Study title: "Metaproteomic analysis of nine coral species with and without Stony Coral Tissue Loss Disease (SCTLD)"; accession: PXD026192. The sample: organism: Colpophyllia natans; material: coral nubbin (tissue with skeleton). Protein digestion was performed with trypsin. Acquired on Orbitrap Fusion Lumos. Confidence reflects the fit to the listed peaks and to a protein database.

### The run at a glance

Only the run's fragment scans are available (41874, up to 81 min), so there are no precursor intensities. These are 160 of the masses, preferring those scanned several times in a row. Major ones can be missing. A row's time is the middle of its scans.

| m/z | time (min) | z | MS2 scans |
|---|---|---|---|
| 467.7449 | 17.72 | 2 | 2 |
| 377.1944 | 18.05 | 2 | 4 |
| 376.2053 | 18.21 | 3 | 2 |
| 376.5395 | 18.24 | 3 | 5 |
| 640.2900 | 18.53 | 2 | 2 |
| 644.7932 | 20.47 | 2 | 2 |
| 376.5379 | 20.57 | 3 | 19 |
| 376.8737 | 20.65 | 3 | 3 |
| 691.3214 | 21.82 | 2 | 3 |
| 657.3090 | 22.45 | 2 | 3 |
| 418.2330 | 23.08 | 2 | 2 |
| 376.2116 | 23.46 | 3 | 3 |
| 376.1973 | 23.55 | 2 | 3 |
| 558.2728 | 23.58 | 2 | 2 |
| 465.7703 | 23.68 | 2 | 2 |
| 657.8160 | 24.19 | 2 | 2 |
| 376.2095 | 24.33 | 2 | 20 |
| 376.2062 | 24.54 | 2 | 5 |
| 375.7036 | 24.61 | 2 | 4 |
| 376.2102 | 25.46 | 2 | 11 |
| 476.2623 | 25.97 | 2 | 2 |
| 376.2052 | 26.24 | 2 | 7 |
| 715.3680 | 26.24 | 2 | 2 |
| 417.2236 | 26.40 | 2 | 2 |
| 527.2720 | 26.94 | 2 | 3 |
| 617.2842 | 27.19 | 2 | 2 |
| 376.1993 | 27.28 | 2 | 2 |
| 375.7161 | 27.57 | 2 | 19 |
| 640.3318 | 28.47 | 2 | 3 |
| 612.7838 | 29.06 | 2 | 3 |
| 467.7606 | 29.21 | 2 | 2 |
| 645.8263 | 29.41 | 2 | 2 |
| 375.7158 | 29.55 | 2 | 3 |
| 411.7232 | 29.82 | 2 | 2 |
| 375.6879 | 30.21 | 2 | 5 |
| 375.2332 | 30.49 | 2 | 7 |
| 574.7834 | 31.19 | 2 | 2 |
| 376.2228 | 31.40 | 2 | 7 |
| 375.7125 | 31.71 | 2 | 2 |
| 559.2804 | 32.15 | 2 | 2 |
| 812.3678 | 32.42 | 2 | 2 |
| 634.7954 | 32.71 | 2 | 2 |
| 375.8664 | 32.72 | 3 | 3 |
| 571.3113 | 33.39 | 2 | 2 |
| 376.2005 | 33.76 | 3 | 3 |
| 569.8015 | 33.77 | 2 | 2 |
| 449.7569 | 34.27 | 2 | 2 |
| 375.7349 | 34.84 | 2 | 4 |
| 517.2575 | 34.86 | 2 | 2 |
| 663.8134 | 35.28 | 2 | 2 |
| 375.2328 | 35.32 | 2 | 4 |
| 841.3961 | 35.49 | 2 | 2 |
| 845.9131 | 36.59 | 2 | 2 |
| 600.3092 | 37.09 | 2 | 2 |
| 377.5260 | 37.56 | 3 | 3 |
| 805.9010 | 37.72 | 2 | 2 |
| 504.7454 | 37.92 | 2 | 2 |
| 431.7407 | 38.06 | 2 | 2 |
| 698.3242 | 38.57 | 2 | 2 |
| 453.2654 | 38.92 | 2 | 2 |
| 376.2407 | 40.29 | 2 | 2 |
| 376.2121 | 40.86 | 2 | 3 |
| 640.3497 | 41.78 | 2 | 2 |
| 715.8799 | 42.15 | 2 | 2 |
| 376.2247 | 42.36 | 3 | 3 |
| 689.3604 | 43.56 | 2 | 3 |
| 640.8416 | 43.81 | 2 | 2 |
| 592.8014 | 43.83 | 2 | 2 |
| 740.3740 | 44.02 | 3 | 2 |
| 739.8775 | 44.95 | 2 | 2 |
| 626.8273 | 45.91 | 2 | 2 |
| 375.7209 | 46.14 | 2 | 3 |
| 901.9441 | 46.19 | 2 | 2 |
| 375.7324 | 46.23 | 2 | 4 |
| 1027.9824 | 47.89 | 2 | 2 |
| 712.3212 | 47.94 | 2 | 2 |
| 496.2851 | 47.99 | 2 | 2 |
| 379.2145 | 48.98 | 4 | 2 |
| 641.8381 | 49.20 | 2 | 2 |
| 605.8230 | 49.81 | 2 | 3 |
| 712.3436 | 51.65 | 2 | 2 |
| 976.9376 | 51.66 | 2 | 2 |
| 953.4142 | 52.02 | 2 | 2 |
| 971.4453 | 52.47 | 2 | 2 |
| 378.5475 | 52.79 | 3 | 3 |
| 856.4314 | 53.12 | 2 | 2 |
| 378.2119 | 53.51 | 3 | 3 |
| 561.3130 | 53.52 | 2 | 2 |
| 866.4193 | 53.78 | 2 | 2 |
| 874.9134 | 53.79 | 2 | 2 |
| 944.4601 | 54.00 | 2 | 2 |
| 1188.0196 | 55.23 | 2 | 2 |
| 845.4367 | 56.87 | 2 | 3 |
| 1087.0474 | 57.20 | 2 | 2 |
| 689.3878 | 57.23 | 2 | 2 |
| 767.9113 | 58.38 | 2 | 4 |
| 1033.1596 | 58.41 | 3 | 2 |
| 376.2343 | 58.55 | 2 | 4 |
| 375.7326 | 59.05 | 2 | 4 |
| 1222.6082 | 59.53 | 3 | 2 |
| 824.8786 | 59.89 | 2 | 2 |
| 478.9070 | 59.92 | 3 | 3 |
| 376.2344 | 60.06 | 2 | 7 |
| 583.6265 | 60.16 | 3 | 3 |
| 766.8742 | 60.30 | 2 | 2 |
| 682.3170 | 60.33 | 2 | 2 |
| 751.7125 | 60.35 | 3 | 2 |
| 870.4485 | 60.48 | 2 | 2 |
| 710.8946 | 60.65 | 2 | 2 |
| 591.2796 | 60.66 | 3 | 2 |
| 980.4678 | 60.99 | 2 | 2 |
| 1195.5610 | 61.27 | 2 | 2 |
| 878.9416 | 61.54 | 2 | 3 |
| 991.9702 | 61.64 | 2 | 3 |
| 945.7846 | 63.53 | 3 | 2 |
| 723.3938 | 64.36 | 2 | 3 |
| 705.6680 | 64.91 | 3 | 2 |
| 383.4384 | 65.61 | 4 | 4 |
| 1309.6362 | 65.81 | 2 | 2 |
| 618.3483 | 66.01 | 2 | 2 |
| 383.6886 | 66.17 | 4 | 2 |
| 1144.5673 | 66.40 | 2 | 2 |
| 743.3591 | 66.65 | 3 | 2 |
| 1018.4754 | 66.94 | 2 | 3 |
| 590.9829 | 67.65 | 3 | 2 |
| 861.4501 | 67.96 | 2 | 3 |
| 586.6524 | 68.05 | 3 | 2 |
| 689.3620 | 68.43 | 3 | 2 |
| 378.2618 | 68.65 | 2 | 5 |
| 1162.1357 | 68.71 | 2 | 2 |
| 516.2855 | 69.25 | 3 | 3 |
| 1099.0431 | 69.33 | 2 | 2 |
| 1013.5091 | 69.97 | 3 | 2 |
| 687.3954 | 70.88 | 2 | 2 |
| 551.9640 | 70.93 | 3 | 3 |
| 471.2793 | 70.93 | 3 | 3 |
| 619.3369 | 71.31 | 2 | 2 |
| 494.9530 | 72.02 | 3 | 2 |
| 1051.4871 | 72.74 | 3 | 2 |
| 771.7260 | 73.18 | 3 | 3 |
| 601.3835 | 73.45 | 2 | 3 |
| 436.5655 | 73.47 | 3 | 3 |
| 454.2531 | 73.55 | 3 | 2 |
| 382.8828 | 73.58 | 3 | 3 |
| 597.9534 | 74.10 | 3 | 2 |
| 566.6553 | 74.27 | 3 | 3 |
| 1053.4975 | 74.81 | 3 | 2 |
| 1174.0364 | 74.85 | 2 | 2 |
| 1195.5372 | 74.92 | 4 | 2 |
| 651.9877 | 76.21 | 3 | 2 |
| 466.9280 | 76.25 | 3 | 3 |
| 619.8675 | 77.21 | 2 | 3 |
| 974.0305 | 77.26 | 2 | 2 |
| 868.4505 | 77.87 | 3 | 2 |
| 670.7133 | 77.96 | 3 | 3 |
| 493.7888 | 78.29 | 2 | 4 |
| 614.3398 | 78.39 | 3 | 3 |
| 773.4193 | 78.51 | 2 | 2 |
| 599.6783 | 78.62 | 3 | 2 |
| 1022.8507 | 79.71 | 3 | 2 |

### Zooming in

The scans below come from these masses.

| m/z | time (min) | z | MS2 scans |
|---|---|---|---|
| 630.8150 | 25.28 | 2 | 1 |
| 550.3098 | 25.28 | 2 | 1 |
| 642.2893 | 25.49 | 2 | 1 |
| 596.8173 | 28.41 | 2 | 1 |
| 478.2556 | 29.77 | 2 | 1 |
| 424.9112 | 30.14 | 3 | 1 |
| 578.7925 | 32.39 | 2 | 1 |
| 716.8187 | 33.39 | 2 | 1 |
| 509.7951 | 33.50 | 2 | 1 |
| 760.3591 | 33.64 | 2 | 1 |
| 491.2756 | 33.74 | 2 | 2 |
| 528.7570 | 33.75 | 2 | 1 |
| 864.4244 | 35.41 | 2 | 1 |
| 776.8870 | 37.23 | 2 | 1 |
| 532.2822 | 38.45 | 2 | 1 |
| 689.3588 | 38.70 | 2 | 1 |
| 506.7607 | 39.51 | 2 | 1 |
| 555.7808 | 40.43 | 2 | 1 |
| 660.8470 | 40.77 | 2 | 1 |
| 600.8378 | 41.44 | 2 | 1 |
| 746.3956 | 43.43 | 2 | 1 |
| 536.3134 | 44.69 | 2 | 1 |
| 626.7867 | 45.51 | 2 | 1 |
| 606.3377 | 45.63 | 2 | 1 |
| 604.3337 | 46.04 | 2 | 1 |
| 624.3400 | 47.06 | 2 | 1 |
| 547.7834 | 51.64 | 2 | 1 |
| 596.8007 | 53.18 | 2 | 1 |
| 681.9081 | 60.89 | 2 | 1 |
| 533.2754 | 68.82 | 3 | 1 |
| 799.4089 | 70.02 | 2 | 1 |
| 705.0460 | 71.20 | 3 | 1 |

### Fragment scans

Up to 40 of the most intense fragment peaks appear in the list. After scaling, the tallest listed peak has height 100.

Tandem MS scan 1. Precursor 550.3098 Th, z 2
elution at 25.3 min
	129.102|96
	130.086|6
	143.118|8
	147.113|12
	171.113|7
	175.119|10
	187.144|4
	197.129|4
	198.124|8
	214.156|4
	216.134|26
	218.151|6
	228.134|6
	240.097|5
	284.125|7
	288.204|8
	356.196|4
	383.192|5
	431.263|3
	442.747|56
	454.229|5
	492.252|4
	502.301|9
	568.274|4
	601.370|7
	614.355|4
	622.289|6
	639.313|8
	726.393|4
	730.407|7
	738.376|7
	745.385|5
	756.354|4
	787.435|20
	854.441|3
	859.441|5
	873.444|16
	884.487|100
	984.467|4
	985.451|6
Best match: SKPGEVANAVK, confident
Fragment annotation: y1-H2O = 129.102; y1-NH3 = 130.086; internal-VA-CO = 143.118; y1 = 147.113; internal-VA = 171.113; b2-H2O = 198.124; b2 = 216.134; internal-PGE = 284.125; internal-VANA = 356.196; internal-PGEV = 383.192; y4 = 431.263; y9^2+ = 442.747; internal-PGEVA = 454.229; y5 = 502.301; internal-PGEVAN = 568.274; y6 = 601.370; y7 = 730.407; y8 = 787.435; b9 = 854.441; y9 = 884.487

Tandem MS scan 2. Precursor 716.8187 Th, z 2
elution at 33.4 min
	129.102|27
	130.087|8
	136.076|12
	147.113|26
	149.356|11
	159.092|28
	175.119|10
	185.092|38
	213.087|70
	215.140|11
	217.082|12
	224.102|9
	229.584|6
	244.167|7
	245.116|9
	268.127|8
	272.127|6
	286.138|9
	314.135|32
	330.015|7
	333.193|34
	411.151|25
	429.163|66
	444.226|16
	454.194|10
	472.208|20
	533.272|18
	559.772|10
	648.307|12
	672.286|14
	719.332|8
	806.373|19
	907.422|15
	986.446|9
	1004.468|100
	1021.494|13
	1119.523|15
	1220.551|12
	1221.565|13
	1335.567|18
Best match: PDTDPTASDAEWK, confident
Fragment annotation: y1-H2O = 129.102; y1-NH3 = 130.087; y1 = 147.113; imm W = 159.092; a2 = 185.092; b2 = 213.087; internal-DT = 217.082; a3 = 286.138; b3 = 314.135; y2 = 333.193; b4-H2O = 411.151; b4 = 429.163; y3-H2O = 444.226; internal-PTASD = 472.208; y4 = 533.272; y7 = 806.373; y8 = 907.422; y9 = 1004.468; y11 = 1220.551; y12 = 1335.567

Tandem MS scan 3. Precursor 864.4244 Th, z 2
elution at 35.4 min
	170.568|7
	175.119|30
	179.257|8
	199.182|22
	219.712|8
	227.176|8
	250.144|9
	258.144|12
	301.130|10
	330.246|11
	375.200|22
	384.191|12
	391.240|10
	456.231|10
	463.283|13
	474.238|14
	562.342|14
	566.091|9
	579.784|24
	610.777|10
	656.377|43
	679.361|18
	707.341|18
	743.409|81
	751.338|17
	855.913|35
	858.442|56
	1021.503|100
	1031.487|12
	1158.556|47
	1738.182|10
Best match: LIDNNHYDSPAIAER, confident
Fragment annotation: y1 = 175.119; a2 = 199.182; b2 = 227.176; internal-HY = 301.130; y3 = 375.200; y10^2+ = 579.784; y6 = 656.377; b6 = 707.341; y7 = 743.409; y13^2+ = 751.338; precursor-NH3^2+ = 855.913; y8 = 858.442; y9 = 1021.503; y10 = 1158.556

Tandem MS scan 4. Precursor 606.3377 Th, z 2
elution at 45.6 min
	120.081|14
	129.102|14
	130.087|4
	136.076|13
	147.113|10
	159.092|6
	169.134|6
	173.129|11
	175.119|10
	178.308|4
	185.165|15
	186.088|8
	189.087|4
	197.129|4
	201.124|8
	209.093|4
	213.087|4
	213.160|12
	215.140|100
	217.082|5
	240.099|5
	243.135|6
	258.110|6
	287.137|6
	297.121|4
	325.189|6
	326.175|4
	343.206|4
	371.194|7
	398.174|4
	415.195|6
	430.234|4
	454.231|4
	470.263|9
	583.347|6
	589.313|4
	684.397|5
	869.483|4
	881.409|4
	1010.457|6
Best match: VLEQLTGQQPV, confident
Fragment annotation: a2 = 185.165; internal-GQ = 186.088; y2-H2O = 197.129; b2 = 213.160; y2 = 215.140; internal-EQ-H2O = 240.099; internal-LE = 243.135; internal-EQ = 258.110; internal-TGQ = 287.137; y3-H2O = 325.189; y3-NH3 = 326.175; internal-LEQ = 371.194; internal-TGQQ = 415.195; y4-NH3 = 454.231; b4 = 470.263; b5 = 583.347; b6 = 684.397; b8 = 869.483

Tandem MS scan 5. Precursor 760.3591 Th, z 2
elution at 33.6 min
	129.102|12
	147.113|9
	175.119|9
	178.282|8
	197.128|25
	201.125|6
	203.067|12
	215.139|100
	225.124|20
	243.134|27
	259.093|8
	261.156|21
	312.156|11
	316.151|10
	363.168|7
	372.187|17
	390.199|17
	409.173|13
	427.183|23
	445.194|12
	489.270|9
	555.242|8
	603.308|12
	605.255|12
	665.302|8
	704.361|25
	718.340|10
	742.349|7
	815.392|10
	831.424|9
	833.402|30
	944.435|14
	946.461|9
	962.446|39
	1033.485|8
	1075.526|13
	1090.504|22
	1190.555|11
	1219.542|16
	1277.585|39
Best match: TAQEGSDLLGDEER, fairly confident
Fragment annotation: y1 = 175.119; y5 = 605.255; y12-H2O^2+ = 665.302; y6 = 718.340; y7 = 831.424; y9 = 1033.485; y10 = 1090.504; y11 = 1219.542

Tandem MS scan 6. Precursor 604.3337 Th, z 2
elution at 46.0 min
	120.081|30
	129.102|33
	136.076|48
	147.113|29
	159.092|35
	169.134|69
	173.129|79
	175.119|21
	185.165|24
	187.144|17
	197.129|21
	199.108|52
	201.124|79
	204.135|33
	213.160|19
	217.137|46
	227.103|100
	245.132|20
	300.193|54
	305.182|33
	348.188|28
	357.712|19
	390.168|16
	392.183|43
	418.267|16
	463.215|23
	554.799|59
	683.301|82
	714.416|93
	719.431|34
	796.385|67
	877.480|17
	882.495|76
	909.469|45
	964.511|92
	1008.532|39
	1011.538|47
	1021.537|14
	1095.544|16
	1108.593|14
Best match: VPEYTSLLTGK, confident
Fragment annotation: y1-H2O = 129.102; imm Y = 136.076; y1 = 147.113; a2 = 169.134; b2 = 197.129; y2 = 204.135; y3 = 305.182; internal-PEY = 390.168; y4 = 418.267; y10^2+ = 554.799; y7 = 719.431; y8 = 882.495; y9 = 1011.538; y10 = 1108.593

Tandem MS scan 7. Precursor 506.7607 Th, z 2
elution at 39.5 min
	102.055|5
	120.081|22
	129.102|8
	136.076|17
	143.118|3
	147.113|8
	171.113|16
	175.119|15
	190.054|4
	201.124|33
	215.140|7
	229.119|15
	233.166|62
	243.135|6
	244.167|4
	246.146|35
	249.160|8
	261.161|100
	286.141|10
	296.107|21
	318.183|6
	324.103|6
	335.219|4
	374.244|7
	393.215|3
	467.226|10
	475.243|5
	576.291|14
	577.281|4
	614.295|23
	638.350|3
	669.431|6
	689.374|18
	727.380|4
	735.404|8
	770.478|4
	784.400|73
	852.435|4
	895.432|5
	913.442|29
Best match: VEGLFYER, confident
Fragment annotation: imm E = 102.055; imm F = 120.081; imm Y = 136.076; internal-GL-CO = 143.118; internal-GL = 171.113; y1 = 175.119; a2 = 201.124; b2 = 229.119; internal-LF-CO = 233.166; internal-LF = 261.161; b3 = 286.141; internal-GLF = 318.183; y3 = 467.226; y4 = 614.295; y5 = 727.380; y6 = 784.400; y7-H2O = 895.432; y7 = 913.442

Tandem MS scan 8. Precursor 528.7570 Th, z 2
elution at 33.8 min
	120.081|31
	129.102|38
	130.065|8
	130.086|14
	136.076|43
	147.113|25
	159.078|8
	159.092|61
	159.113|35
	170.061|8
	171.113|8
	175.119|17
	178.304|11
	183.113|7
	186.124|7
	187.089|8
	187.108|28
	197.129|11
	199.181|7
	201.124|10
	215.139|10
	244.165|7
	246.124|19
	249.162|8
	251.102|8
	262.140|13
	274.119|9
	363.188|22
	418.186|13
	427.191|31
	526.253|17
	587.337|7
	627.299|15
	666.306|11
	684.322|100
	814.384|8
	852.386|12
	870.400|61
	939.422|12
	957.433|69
Best match: VSWGTYTDK, confident
Fragment annotation: y1-H2O = 129.102; y1-NH3 = 130.086; imm Y = 136.076; y1 = 147.113; internal-GT = 159.078; imm W = 159.092; a2 = 159.113; b2 = 187.108; internal-SW-CO = 246.124; y2 = 262.140; internal-SW = 274.119; y3 = 363.188; y7-NH3^2+ = 427.191; y4 = 526.253; y5 = 627.299; y6-H2O = 666.306; y6 = 684.322; y7-H2O = 852.386; y7 = 870.400; y8-H2O = 939.422; y8 = 957.433

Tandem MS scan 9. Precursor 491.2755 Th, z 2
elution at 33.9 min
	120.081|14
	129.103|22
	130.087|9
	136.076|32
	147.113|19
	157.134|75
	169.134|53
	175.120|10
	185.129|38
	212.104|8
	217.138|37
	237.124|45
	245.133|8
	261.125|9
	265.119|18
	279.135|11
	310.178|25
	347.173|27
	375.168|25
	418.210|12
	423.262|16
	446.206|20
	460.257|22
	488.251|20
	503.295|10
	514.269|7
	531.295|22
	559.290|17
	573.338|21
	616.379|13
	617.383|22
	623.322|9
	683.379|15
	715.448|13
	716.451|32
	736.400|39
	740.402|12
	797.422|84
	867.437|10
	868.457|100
Best match: IAGGPYIYK, confident
Fragment annotation: y1-H2O = 129.103; y1-NH3 = 130.087; imm Y = 136.076; y1 = 147.113; a2 = 157.134; b2 = 185.129; internal-GGP = 212.104; internal-PY = 261.125; y2 = 310.178; internal-GGPY = 375.168; y3 = 423.262; a6 = 531.295; b6 = 559.290; y5 = 683.379; y6 = 740.402; y7 = 797.422; y8 = 868.457

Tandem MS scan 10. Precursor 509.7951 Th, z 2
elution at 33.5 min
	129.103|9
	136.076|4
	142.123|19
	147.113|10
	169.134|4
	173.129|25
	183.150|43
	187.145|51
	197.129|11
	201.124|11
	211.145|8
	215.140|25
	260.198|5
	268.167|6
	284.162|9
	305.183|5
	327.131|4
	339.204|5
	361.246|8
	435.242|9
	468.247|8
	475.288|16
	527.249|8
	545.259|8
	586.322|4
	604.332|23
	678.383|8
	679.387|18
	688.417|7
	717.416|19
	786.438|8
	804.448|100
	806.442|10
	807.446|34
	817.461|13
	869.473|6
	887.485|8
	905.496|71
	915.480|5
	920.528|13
Best match: LTVENTTLK, leaning
Fragment annotation: y1-H2O = 129.103; y1 = 147.113; internal-TV-CO = 173.129; a2 = 187.145; b2-H2O = 197.129; internal-TV = 201.124; b2 = 215.140; y2 = 260.198; y3 = 361.246; y7-H2O = 786.438; y7 = 804.448; y8-H2O = 887.485; y8 = 905.496

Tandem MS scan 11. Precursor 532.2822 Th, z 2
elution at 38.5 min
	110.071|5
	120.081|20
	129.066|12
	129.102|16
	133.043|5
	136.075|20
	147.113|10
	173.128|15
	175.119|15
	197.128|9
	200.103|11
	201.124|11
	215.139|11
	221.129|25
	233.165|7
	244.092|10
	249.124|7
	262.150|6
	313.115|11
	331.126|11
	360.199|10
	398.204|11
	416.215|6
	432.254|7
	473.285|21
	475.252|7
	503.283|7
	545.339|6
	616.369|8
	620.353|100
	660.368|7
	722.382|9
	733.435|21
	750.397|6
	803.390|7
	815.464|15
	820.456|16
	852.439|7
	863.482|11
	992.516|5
Best match: AGDSIFINAR, confident
Fragment annotation: imm F = 120.081; b2 = 129.066; internal-SI-CO = 173.128; y1 = 175.119; internal-SI = 201.124; b3 = 244.092; b4-H2O = 313.115; b4 = 331.126; y3 = 360.199; y4 = 473.285; y5 = 620.353; y6 = 733.435; y9 = 992.516

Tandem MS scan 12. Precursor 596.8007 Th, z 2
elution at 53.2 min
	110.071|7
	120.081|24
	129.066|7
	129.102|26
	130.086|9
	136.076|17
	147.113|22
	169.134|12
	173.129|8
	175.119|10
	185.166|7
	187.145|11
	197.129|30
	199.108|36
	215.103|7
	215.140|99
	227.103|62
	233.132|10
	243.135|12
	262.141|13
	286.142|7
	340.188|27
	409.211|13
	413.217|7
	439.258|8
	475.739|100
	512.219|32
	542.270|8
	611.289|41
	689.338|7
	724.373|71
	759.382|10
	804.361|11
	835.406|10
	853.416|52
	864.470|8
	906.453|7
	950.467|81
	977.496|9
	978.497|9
Best match: EIPEIVCFDK, confident
Fragment annotation: imm F = 120.081; y1-H2O = 129.102; y1-NH3 = 130.086; y1 = 147.113; internal-PE-CO = 199.108; a2 = 215.140; internal-PE = 227.103; b2 = 243.135; y2 = 262.141; b3 = 340.188; y3 = 409.211; internal-PEIV = 439.258; y8^2+ = 475.739; y4 = 512.219; internal-PEIVC = 542.270; y5 = 611.289; internal-PEIVCF = 689.338; y6 = 724.373; y7-H2O = 835.406; y7 = 853.416; y8 = 950.467

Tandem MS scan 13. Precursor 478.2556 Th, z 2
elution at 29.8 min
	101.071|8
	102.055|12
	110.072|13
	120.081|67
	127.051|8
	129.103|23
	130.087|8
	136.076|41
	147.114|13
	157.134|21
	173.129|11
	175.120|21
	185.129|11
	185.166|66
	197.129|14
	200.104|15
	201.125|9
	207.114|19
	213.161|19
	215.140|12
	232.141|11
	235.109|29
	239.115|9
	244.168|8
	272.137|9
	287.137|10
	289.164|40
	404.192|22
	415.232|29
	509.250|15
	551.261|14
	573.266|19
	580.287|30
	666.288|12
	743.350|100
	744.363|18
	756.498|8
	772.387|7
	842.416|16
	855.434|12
Best match: LVYANYGR, confident
Fragment annotation: imm Y = 136.076; y1 = 175.120; a2 = 185.166; b2 = 213.161; y2 = 232.141; y4 = 509.250; y5 = 580.287; y6 = 743.350; y7 = 842.416

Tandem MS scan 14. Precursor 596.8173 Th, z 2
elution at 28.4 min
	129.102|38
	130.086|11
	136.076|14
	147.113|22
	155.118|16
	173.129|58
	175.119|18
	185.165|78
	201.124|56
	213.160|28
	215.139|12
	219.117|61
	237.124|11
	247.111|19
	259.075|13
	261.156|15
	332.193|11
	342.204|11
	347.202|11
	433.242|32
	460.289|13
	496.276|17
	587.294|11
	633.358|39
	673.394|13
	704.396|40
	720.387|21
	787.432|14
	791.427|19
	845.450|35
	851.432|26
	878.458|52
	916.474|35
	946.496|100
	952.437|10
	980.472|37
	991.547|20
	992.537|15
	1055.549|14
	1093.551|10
Best match: VLEM(+15.99)ASITANK, confident
Fragment annotation: y1-H2O = 129.102; y1-NH3 = 130.086; y1 = 147.113; a2 = 185.165; b2 = 213.160; y2 = 261.156; y3 = 332.193; b3 = 342.204; y4 = 433.242; b5-CH4SO = 496.276; y6 = 633.358; y7 = 704.396; y8-CH4SO = 787.432; y8 = 851.432; y9-CH4SO = 916.474; y9 = 980.472; y10 = 1093.551

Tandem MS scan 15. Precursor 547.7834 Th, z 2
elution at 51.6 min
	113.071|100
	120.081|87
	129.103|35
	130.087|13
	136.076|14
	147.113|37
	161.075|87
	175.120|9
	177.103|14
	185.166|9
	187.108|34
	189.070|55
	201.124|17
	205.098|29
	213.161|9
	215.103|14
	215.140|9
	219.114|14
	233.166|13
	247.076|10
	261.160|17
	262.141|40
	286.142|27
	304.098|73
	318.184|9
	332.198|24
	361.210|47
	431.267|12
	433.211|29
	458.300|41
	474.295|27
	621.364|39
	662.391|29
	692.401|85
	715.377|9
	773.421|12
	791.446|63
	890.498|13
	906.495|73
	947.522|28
Best match: GMDVAFVIDK, confident
Fragment annotation: imm F = 120.081; y1-H2O = 129.103; y1-NH3 = 130.087; y1 = 147.113; a2 = 161.075; internal-VI-CO = 185.166; internal-DV-CO = 187.108; b2 = 189.070; internal-VI = 213.161; internal-DV = 215.103; internal-AF = 219.114; internal-MD = 247.076; y2 = 262.141; internal-DVA = 286.142; b3 = 304.098; internal-VAF = 318.184; internal-AFVI = 431.267; internal-DVAF = 433.211; y4 = 474.295; y5 = 621.364; y6 = 692.401; y8 = 906.495

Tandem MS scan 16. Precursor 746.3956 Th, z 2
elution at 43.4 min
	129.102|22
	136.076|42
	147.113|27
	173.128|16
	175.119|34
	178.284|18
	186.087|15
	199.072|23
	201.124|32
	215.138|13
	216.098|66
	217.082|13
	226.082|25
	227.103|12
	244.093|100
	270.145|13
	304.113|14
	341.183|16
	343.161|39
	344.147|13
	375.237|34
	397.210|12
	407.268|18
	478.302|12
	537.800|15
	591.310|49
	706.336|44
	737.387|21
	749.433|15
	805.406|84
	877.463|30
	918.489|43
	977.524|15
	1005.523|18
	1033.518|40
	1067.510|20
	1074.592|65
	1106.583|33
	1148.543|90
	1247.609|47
Best match: QGSLTQEQAAAFLK, confident
Fragment annotation: y1-H2O = 129.102; y1 = 147.113; b2 = 186.087; y3 = 407.268; y4 = 478.302; precursor-H2O^2+ = 737.387; b11-H2O = 1067.510; y10 = 1106.583

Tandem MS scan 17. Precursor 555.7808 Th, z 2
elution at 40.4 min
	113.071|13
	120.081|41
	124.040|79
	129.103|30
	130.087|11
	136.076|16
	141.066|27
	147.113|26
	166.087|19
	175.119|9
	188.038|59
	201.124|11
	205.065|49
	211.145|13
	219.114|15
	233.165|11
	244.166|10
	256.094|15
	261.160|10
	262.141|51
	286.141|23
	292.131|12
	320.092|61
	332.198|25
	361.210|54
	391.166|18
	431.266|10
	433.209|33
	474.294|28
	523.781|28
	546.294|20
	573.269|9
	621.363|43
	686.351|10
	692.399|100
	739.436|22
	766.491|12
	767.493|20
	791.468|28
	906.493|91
Against scan 15, the neutral mass is about 15.99 Da heavier. Shared peaks include scan 15's y1, y2, y4, y5, y6 and y8. Moved by the same mass: that scan's b2 to 205.065, b3 to 320.092.
Best match: GM(+15.99)DVAFVIDK, confident
Fragment annotation: imm F = 120.081; y1-H2O = 129.103; y1-NH3 = 130.087; b2-CH4SO = 141.066; y1 = 147.113; b2 = 205.065; internal-AF = 219.114; b3-CH4SO = 256.094; y2 = 262.141; internal-DVA = 286.141; b3 = 320.092; internal-AFVI = 431.266; internal-DVAF = 433.209; y4 = 474.294; precursor-CH4SO^2+ = 523.781; b6-CH4SO = 573.269; y5 = 621.363; y6 = 692.399; y7 = 791.468; y8 = 906.493

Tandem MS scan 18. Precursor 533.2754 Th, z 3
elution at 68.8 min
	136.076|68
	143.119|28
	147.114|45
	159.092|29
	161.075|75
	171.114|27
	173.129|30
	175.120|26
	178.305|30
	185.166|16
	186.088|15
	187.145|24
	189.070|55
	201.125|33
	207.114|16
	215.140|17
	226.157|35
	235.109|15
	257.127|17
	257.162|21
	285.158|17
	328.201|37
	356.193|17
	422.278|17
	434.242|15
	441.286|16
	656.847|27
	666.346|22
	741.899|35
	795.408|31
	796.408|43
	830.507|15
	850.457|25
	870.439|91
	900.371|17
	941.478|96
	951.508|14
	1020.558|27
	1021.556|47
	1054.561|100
Best match: GMAGAGVLAGFDEFKK, fairly confident
Fragment annotation: y1 = 147.114; a2 = 161.075; internal-GAG = 186.088; b2 = 189.070; internal-AGAG = 257.127; internal-GAGV = 285.158; y3 = 422.278; y5 = 666.346; y6-H2O = 795.408; y7 = 870.439; y8 = 941.478; y9 = 1054.561

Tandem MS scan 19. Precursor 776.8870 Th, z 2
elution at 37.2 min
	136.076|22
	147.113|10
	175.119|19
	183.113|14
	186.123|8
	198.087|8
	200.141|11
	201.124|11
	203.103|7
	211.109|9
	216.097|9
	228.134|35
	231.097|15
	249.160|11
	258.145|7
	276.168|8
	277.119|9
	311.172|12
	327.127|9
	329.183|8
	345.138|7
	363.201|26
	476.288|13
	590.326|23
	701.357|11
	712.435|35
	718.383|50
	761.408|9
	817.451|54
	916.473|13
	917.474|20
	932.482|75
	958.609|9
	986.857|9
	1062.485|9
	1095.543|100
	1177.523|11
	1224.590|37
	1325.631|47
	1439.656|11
Best match: none found

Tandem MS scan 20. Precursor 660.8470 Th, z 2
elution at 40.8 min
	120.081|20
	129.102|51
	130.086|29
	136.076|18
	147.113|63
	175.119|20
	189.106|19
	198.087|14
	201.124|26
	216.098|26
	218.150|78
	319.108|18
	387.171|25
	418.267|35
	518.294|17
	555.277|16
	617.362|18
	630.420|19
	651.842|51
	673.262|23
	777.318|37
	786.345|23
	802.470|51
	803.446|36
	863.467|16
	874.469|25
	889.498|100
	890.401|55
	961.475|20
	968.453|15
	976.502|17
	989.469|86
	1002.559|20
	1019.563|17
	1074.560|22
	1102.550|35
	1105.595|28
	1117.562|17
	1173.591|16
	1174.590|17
Best match: QSCVTGDLVTVAK, confident
Fragment annotation: y1-H2O = 129.102; y1-NH3 = 130.086; y1 = 147.113; b2-H2O = 198.087; y2-NH3 = 201.124; b2 = 216.098; y2 = 218.150; b3 = 319.108; y4 = 418.267; y6 = 630.420; precursor-H2O^2+ = 651.842; b7-H2O = 673.262; b8-H2O = 786.345; y8 = 802.470; y11 = 1105.595; b12 = 1174.590

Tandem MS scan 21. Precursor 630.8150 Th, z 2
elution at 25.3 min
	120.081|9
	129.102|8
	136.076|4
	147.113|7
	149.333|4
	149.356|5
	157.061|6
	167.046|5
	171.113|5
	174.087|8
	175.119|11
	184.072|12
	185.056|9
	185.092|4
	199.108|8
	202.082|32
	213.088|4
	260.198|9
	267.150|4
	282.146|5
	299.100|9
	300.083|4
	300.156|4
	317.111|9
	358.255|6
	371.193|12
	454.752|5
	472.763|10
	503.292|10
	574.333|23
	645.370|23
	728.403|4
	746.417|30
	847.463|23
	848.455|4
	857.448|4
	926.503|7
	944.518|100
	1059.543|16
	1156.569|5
Best match: NSDPTTAASLQR, confident
Fragment annotation: internal-PT-CO = 171.113; a2 = 174.087; y1 = 175.119; b2-H2O = 184.072; b2-NH3 = 185.056; internal-DP-CO = 185.092; internal-PT = 199.108; b2 = 202.082; internal-DP = 213.088; internal-PTT-H2O = 282.146; b3-H2O = 299.100; b3-NH3 = 300.083; internal-PTT = 300.156; b3 = 317.111; internal-PTTA = 371.193; y9^2+ = 472.763; y4 = 503.292; y5 = 574.333; y6 = 645.370; y7-H2O = 728.403; y7 = 746.417; y8 = 847.463; y9-H2O = 926.503; y9 = 944.518; y10 = 1059.543

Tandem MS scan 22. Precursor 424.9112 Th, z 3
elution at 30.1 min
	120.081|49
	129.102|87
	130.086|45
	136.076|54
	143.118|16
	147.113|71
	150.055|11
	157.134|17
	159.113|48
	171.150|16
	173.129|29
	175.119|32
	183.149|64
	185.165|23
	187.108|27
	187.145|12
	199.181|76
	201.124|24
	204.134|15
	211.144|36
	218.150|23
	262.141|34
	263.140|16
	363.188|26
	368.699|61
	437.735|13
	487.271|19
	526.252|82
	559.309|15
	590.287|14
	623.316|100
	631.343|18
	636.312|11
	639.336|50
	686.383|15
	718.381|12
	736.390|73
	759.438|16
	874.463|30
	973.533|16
Best match: LSVVDKEQNIK, confident
Fragment annotation: y1-H2O = 129.102; y1-NH3 = 130.086; y1 = 147.113; a2 = 173.129; b2 = 201.124; y7^2+ = 437.735; y8^2+ = 487.271; y5 = 631.343; y6 = 759.438; y7 = 874.463; y8 = 973.533

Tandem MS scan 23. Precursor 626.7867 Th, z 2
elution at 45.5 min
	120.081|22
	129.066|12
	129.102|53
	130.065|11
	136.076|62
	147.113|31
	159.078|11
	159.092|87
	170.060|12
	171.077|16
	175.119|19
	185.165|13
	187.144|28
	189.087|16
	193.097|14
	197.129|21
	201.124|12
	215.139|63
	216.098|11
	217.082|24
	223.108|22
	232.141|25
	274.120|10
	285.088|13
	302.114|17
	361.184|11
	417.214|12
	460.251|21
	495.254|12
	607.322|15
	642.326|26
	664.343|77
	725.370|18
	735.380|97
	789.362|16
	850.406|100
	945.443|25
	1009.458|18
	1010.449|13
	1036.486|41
Best match: TDWDAGFVEGR, confident
Fragment annotation: imm F = 120.081; internal-AG = 129.066; imm W = 159.092; y1 = 175.119; a2 = 189.087; b2 = 217.082; y2 = 232.141; internal-DW-CO = 274.120; internal-DW = 302.114; y3 = 361.184; y4 = 460.251; y5 = 607.322; y6 = 664.343; y7 = 735.380; y8 = 850.406; y9 = 1036.486

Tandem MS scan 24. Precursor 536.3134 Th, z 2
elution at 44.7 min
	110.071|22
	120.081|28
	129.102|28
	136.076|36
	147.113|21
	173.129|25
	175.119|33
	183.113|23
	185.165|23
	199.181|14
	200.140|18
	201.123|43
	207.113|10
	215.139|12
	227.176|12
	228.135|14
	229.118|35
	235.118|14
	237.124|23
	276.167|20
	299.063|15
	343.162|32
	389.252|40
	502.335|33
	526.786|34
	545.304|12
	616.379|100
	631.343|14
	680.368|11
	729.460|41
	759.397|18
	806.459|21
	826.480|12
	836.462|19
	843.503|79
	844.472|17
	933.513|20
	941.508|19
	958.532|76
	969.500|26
Best match: LDNLNILTR, confident
Fragment annotation: y1 = 175.119; internal-IL-CO = 199.181; internal-NL-CO = 200.140; a2 = 201.123; internal-LT = 215.139; internal-IL = 227.176; internal-NL = 228.135; b2 = 229.118; y2 = 276.167; b3 = 343.162; y3 = 389.252; y4 = 502.335; y5 = 616.379; y6 = 729.460; y7-NH3 = 826.480; y7 = 843.503; y8-NH3 = 941.508; y8 = 958.532

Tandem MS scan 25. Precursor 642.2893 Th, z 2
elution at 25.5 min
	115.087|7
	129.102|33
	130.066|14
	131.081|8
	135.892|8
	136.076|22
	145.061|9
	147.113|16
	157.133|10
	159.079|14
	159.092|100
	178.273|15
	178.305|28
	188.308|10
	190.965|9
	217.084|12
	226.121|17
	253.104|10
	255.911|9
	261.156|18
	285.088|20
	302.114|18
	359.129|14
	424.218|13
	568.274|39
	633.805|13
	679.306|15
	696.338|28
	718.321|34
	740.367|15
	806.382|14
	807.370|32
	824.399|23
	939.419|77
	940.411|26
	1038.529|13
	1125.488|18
Best match: GTWDQQGSYNK, confident
Fragment annotation: y1-H2O = 129.102; a2 = 131.081; imm Y = 136.076; internal-GS = 145.061; y1 = 147.113; b2 = 159.079; imm W = 159.092; y2 = 261.156; internal-WD = 302.114; y3 = 424.218; y5 = 568.274; y6-NH3 = 679.306; y6 = 696.338; y7-H2O = 806.382; y7-NH3 = 807.370; y7 = 824.399; y8 = 939.419; y9 = 1125.488

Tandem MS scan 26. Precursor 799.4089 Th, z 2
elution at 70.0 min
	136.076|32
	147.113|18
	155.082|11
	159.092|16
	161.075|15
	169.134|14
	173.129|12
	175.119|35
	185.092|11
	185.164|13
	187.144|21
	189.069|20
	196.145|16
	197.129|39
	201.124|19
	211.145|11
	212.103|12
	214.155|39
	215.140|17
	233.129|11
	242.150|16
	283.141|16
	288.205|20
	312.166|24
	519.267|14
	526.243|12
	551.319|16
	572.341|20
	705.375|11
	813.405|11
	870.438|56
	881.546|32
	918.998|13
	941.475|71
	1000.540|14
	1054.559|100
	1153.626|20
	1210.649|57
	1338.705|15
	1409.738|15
Same neutral mass as scan 18, at another charge. Shared peaks include that scan's b2, y1, y7, y8 and y9.
Best match: GMAGAGVLAGFDEFKK, confident
Fragment annotation: y1 = 147.113; a2 = 161.075; b2 = 189.069; internal-LAG = 242.150; y9-NH3^2+ = 519.267; b7-H2O = 526.243; y4 = 551.319; y14^2+ = 705.375; y7 = 870.438; y8 = 941.475; y9 = 1054.559; y10 = 1153.626; y11 = 1210.649; y13 = 1338.705; y14 = 1409.738

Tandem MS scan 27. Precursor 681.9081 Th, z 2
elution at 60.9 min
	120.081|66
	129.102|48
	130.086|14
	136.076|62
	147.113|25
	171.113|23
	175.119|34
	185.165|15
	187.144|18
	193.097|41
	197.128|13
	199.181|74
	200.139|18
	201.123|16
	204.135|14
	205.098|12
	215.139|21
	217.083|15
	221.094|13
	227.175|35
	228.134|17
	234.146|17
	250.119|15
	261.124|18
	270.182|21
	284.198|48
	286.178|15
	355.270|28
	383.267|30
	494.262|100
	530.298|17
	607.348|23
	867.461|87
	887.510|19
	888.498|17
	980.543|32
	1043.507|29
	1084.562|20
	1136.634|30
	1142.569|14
Best match: IIGVIPYLPYSK, confident
Fragment annotation: y1-H2O = 129.102; y1-NH3 = 130.086; imm Y = 136.076; y1 = 147.113; internal-IG = 171.113; a2 = 199.181; b2 = 227.175; y2 = 234.146; internal-PY = 261.124; internal-IGV = 270.182; b3 = 284.198; a4 = 355.270; b4 = 383.267; y4 = 494.262; y5 = 607.348; y7 = 867.461; y8 = 980.543; y10 = 1136.634

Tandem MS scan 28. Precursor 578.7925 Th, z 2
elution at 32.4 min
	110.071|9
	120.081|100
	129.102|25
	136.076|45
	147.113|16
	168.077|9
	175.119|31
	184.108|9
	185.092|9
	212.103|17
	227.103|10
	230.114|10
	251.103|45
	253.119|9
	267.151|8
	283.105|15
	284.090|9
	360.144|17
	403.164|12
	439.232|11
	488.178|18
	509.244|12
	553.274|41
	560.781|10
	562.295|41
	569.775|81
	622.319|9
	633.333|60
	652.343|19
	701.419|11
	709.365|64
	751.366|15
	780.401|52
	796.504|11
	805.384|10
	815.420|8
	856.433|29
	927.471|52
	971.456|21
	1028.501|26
Best match: QTFFASQATR, confident
Fragment annotation: imm F = 120.081; y1 = 175.119; b2-H2O = 212.103; b2 = 230.114; y5 = 562.295; y6 = 633.333; y7 = 780.401; y8 = 927.471

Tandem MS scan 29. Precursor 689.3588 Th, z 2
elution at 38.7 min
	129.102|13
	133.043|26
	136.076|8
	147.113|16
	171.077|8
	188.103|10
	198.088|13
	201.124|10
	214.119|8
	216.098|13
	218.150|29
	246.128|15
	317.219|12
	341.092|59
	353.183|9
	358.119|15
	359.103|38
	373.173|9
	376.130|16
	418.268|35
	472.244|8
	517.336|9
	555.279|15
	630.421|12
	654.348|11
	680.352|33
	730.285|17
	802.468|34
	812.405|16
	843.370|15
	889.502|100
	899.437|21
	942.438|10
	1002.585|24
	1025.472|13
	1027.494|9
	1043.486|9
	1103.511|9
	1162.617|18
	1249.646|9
Relative to scan 20, this peptide measures about 57.02 Da heavier. Recurring here: that scan's b2, y1, y2, y4, y6 and y8. Moved by the same mass: scan 20's b3 to 376.130, y11 to 1162.617.
Best match: QSC(+57.02)VTGDLVTVAK, confident
Fragment annotation: y1-H2O = 129.102; imm C(cam) = 133.043; y1 = 147.113; a2 = 188.103; b2-H2O = 198.088; y2-NH3 = 201.124; b2 = 216.098; y2 = 218.150; y3 = 317.219; b3-H2O = 358.119; b3-NH3 = 359.103; internal-VTGD = 373.173; b3 = 376.130; y4 = 418.268; y5 = 517.336; y6 = 630.421; precursor-H2O^2+ = 680.352; b7-H2O = 730.285; y8 = 802.468; b8-H2O = 843.370; b9-H2O = 942.438; y10 = 1002.585; b10-H2O = 1043.486; y11 = 1162.617; y12 = 1249.646

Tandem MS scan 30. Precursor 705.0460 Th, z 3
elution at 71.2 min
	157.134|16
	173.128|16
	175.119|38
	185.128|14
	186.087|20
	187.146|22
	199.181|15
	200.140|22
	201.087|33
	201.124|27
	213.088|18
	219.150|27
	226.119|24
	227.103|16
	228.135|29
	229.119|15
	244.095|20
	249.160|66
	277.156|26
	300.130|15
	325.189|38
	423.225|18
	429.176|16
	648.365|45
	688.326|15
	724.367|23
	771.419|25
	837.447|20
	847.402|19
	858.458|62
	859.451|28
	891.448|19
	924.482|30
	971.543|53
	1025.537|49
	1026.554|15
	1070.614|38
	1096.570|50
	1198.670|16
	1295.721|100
Best match: LYEGQNIPQVISGLHAFAR, fairly confident
Fragment annotation: internal-IS-CO = 173.128; y1 = 175.119; internal-GQ = 186.087; internal-NI-CO = 200.140; internal-IS = 201.124; internal-PQ = 226.119; internal-NI = 228.135; a2 = 249.160; b2 = 277.156; internal-GQN = 300.130; internal-NIP = 325.189; internal-EGQN = 429.176; y12^2+ = 648.365; y7 = 771.419; y8 = 858.458; y9 = 971.543; y10 = 1070.614; y11 = 1198.670; y12 = 1295.721

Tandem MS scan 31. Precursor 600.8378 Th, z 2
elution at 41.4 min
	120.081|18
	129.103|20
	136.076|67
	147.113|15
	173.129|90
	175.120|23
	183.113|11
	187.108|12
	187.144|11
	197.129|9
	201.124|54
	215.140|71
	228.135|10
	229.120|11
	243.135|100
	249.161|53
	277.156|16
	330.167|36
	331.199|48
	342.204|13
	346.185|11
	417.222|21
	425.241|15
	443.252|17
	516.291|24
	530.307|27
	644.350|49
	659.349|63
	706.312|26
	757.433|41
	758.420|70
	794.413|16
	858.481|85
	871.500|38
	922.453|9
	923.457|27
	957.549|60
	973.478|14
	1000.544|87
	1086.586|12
Best match: no confident match

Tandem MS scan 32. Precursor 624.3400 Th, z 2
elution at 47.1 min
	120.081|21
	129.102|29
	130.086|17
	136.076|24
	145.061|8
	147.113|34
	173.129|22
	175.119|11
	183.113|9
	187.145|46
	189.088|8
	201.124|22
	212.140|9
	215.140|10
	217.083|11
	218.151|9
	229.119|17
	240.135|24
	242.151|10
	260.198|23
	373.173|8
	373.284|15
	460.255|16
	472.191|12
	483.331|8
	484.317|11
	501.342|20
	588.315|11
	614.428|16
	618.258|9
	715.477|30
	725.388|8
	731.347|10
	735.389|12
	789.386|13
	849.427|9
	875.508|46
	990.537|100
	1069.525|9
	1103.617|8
Best match: GSIDC(+57.02)TLQIIK, leaning / GSIDC(+57.02)TIQILK, doubtful
The sequence fits with Ile and with Leu.
Fragment annotation (best match): y1-H2O = 129.102; y1-NH3 = 130.086; b2 = 145.061; y1 = 147.113; internal-SI-CO = 173.129; internal-SI-H2O = 183.113; internal-TL-CO = 187.145; internal-SI = 201.124; internal-TL = 215.140; internal-ID = 229.119; b3-H2O = 240.135; internal-LQ = 242.151; y2 = 260.198; b4 = 373.173; y3 = 373.284; y4-H2O = 483.331; y4-NH3 = 484.317; y4 = 501.342; y5 = 614.428; y6 = 715.477; y7 = 875.508; y8 = 990.537; y9 = 1103.617

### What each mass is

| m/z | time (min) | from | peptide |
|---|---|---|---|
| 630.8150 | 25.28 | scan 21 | NSDPTTAASLQR |
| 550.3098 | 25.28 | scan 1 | SKPGEVANAVK |
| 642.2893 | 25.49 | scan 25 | GTWDQQGSYNK |
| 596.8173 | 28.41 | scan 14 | VLEM(+15.99)ASITANK |
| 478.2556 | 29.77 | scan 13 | LVYANYGR |
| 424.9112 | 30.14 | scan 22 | LSVVDKEQNIK |
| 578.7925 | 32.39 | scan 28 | QTFFASQATR |
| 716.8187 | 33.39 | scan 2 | PDTDPTASDAEWK |
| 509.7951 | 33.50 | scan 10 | LTVENTTLK (uncertain) |
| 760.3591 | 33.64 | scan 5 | TAQEGSDLLGDEER |
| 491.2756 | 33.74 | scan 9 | IAGGPYIYK |
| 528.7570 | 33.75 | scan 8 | VSWGTYTDK |
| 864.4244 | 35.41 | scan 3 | LIDNNHYDSPAIAER |
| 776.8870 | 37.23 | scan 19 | not assigned |
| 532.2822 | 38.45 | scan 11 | AGDSIFINAR |
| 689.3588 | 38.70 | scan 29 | QSC(+57.02)VTGDLVTVAK |
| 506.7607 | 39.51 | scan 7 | VEGLFYER |
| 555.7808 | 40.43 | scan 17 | GM(+15.99)DVAFVIDK |
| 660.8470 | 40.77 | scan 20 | QSCVTGDLVTVAK |
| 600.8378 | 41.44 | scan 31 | not assigned |
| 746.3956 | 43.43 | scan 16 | QGSLTQEQAAAFLK |
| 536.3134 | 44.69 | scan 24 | LDNLNILTR |
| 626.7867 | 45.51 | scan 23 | TDWDAGFVEGR |
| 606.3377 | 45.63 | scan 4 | VLEQLTGQQPV |
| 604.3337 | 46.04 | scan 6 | VPEYTSLLTGK |
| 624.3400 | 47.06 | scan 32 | GSIDC(+57.02)TLQIIK (I or L uncertain) |
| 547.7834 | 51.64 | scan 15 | GMDVAFVIDK |
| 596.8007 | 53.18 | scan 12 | EIPEIVCFDK |
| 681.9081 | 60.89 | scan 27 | IIGVIPYLPYSK |
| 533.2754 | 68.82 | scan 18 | GMAGAGVLAGFDEFKK |
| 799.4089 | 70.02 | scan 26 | GMAGAGVLAGFDEFKK |
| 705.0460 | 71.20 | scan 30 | LYEGQNIPQVISGLHAFAR |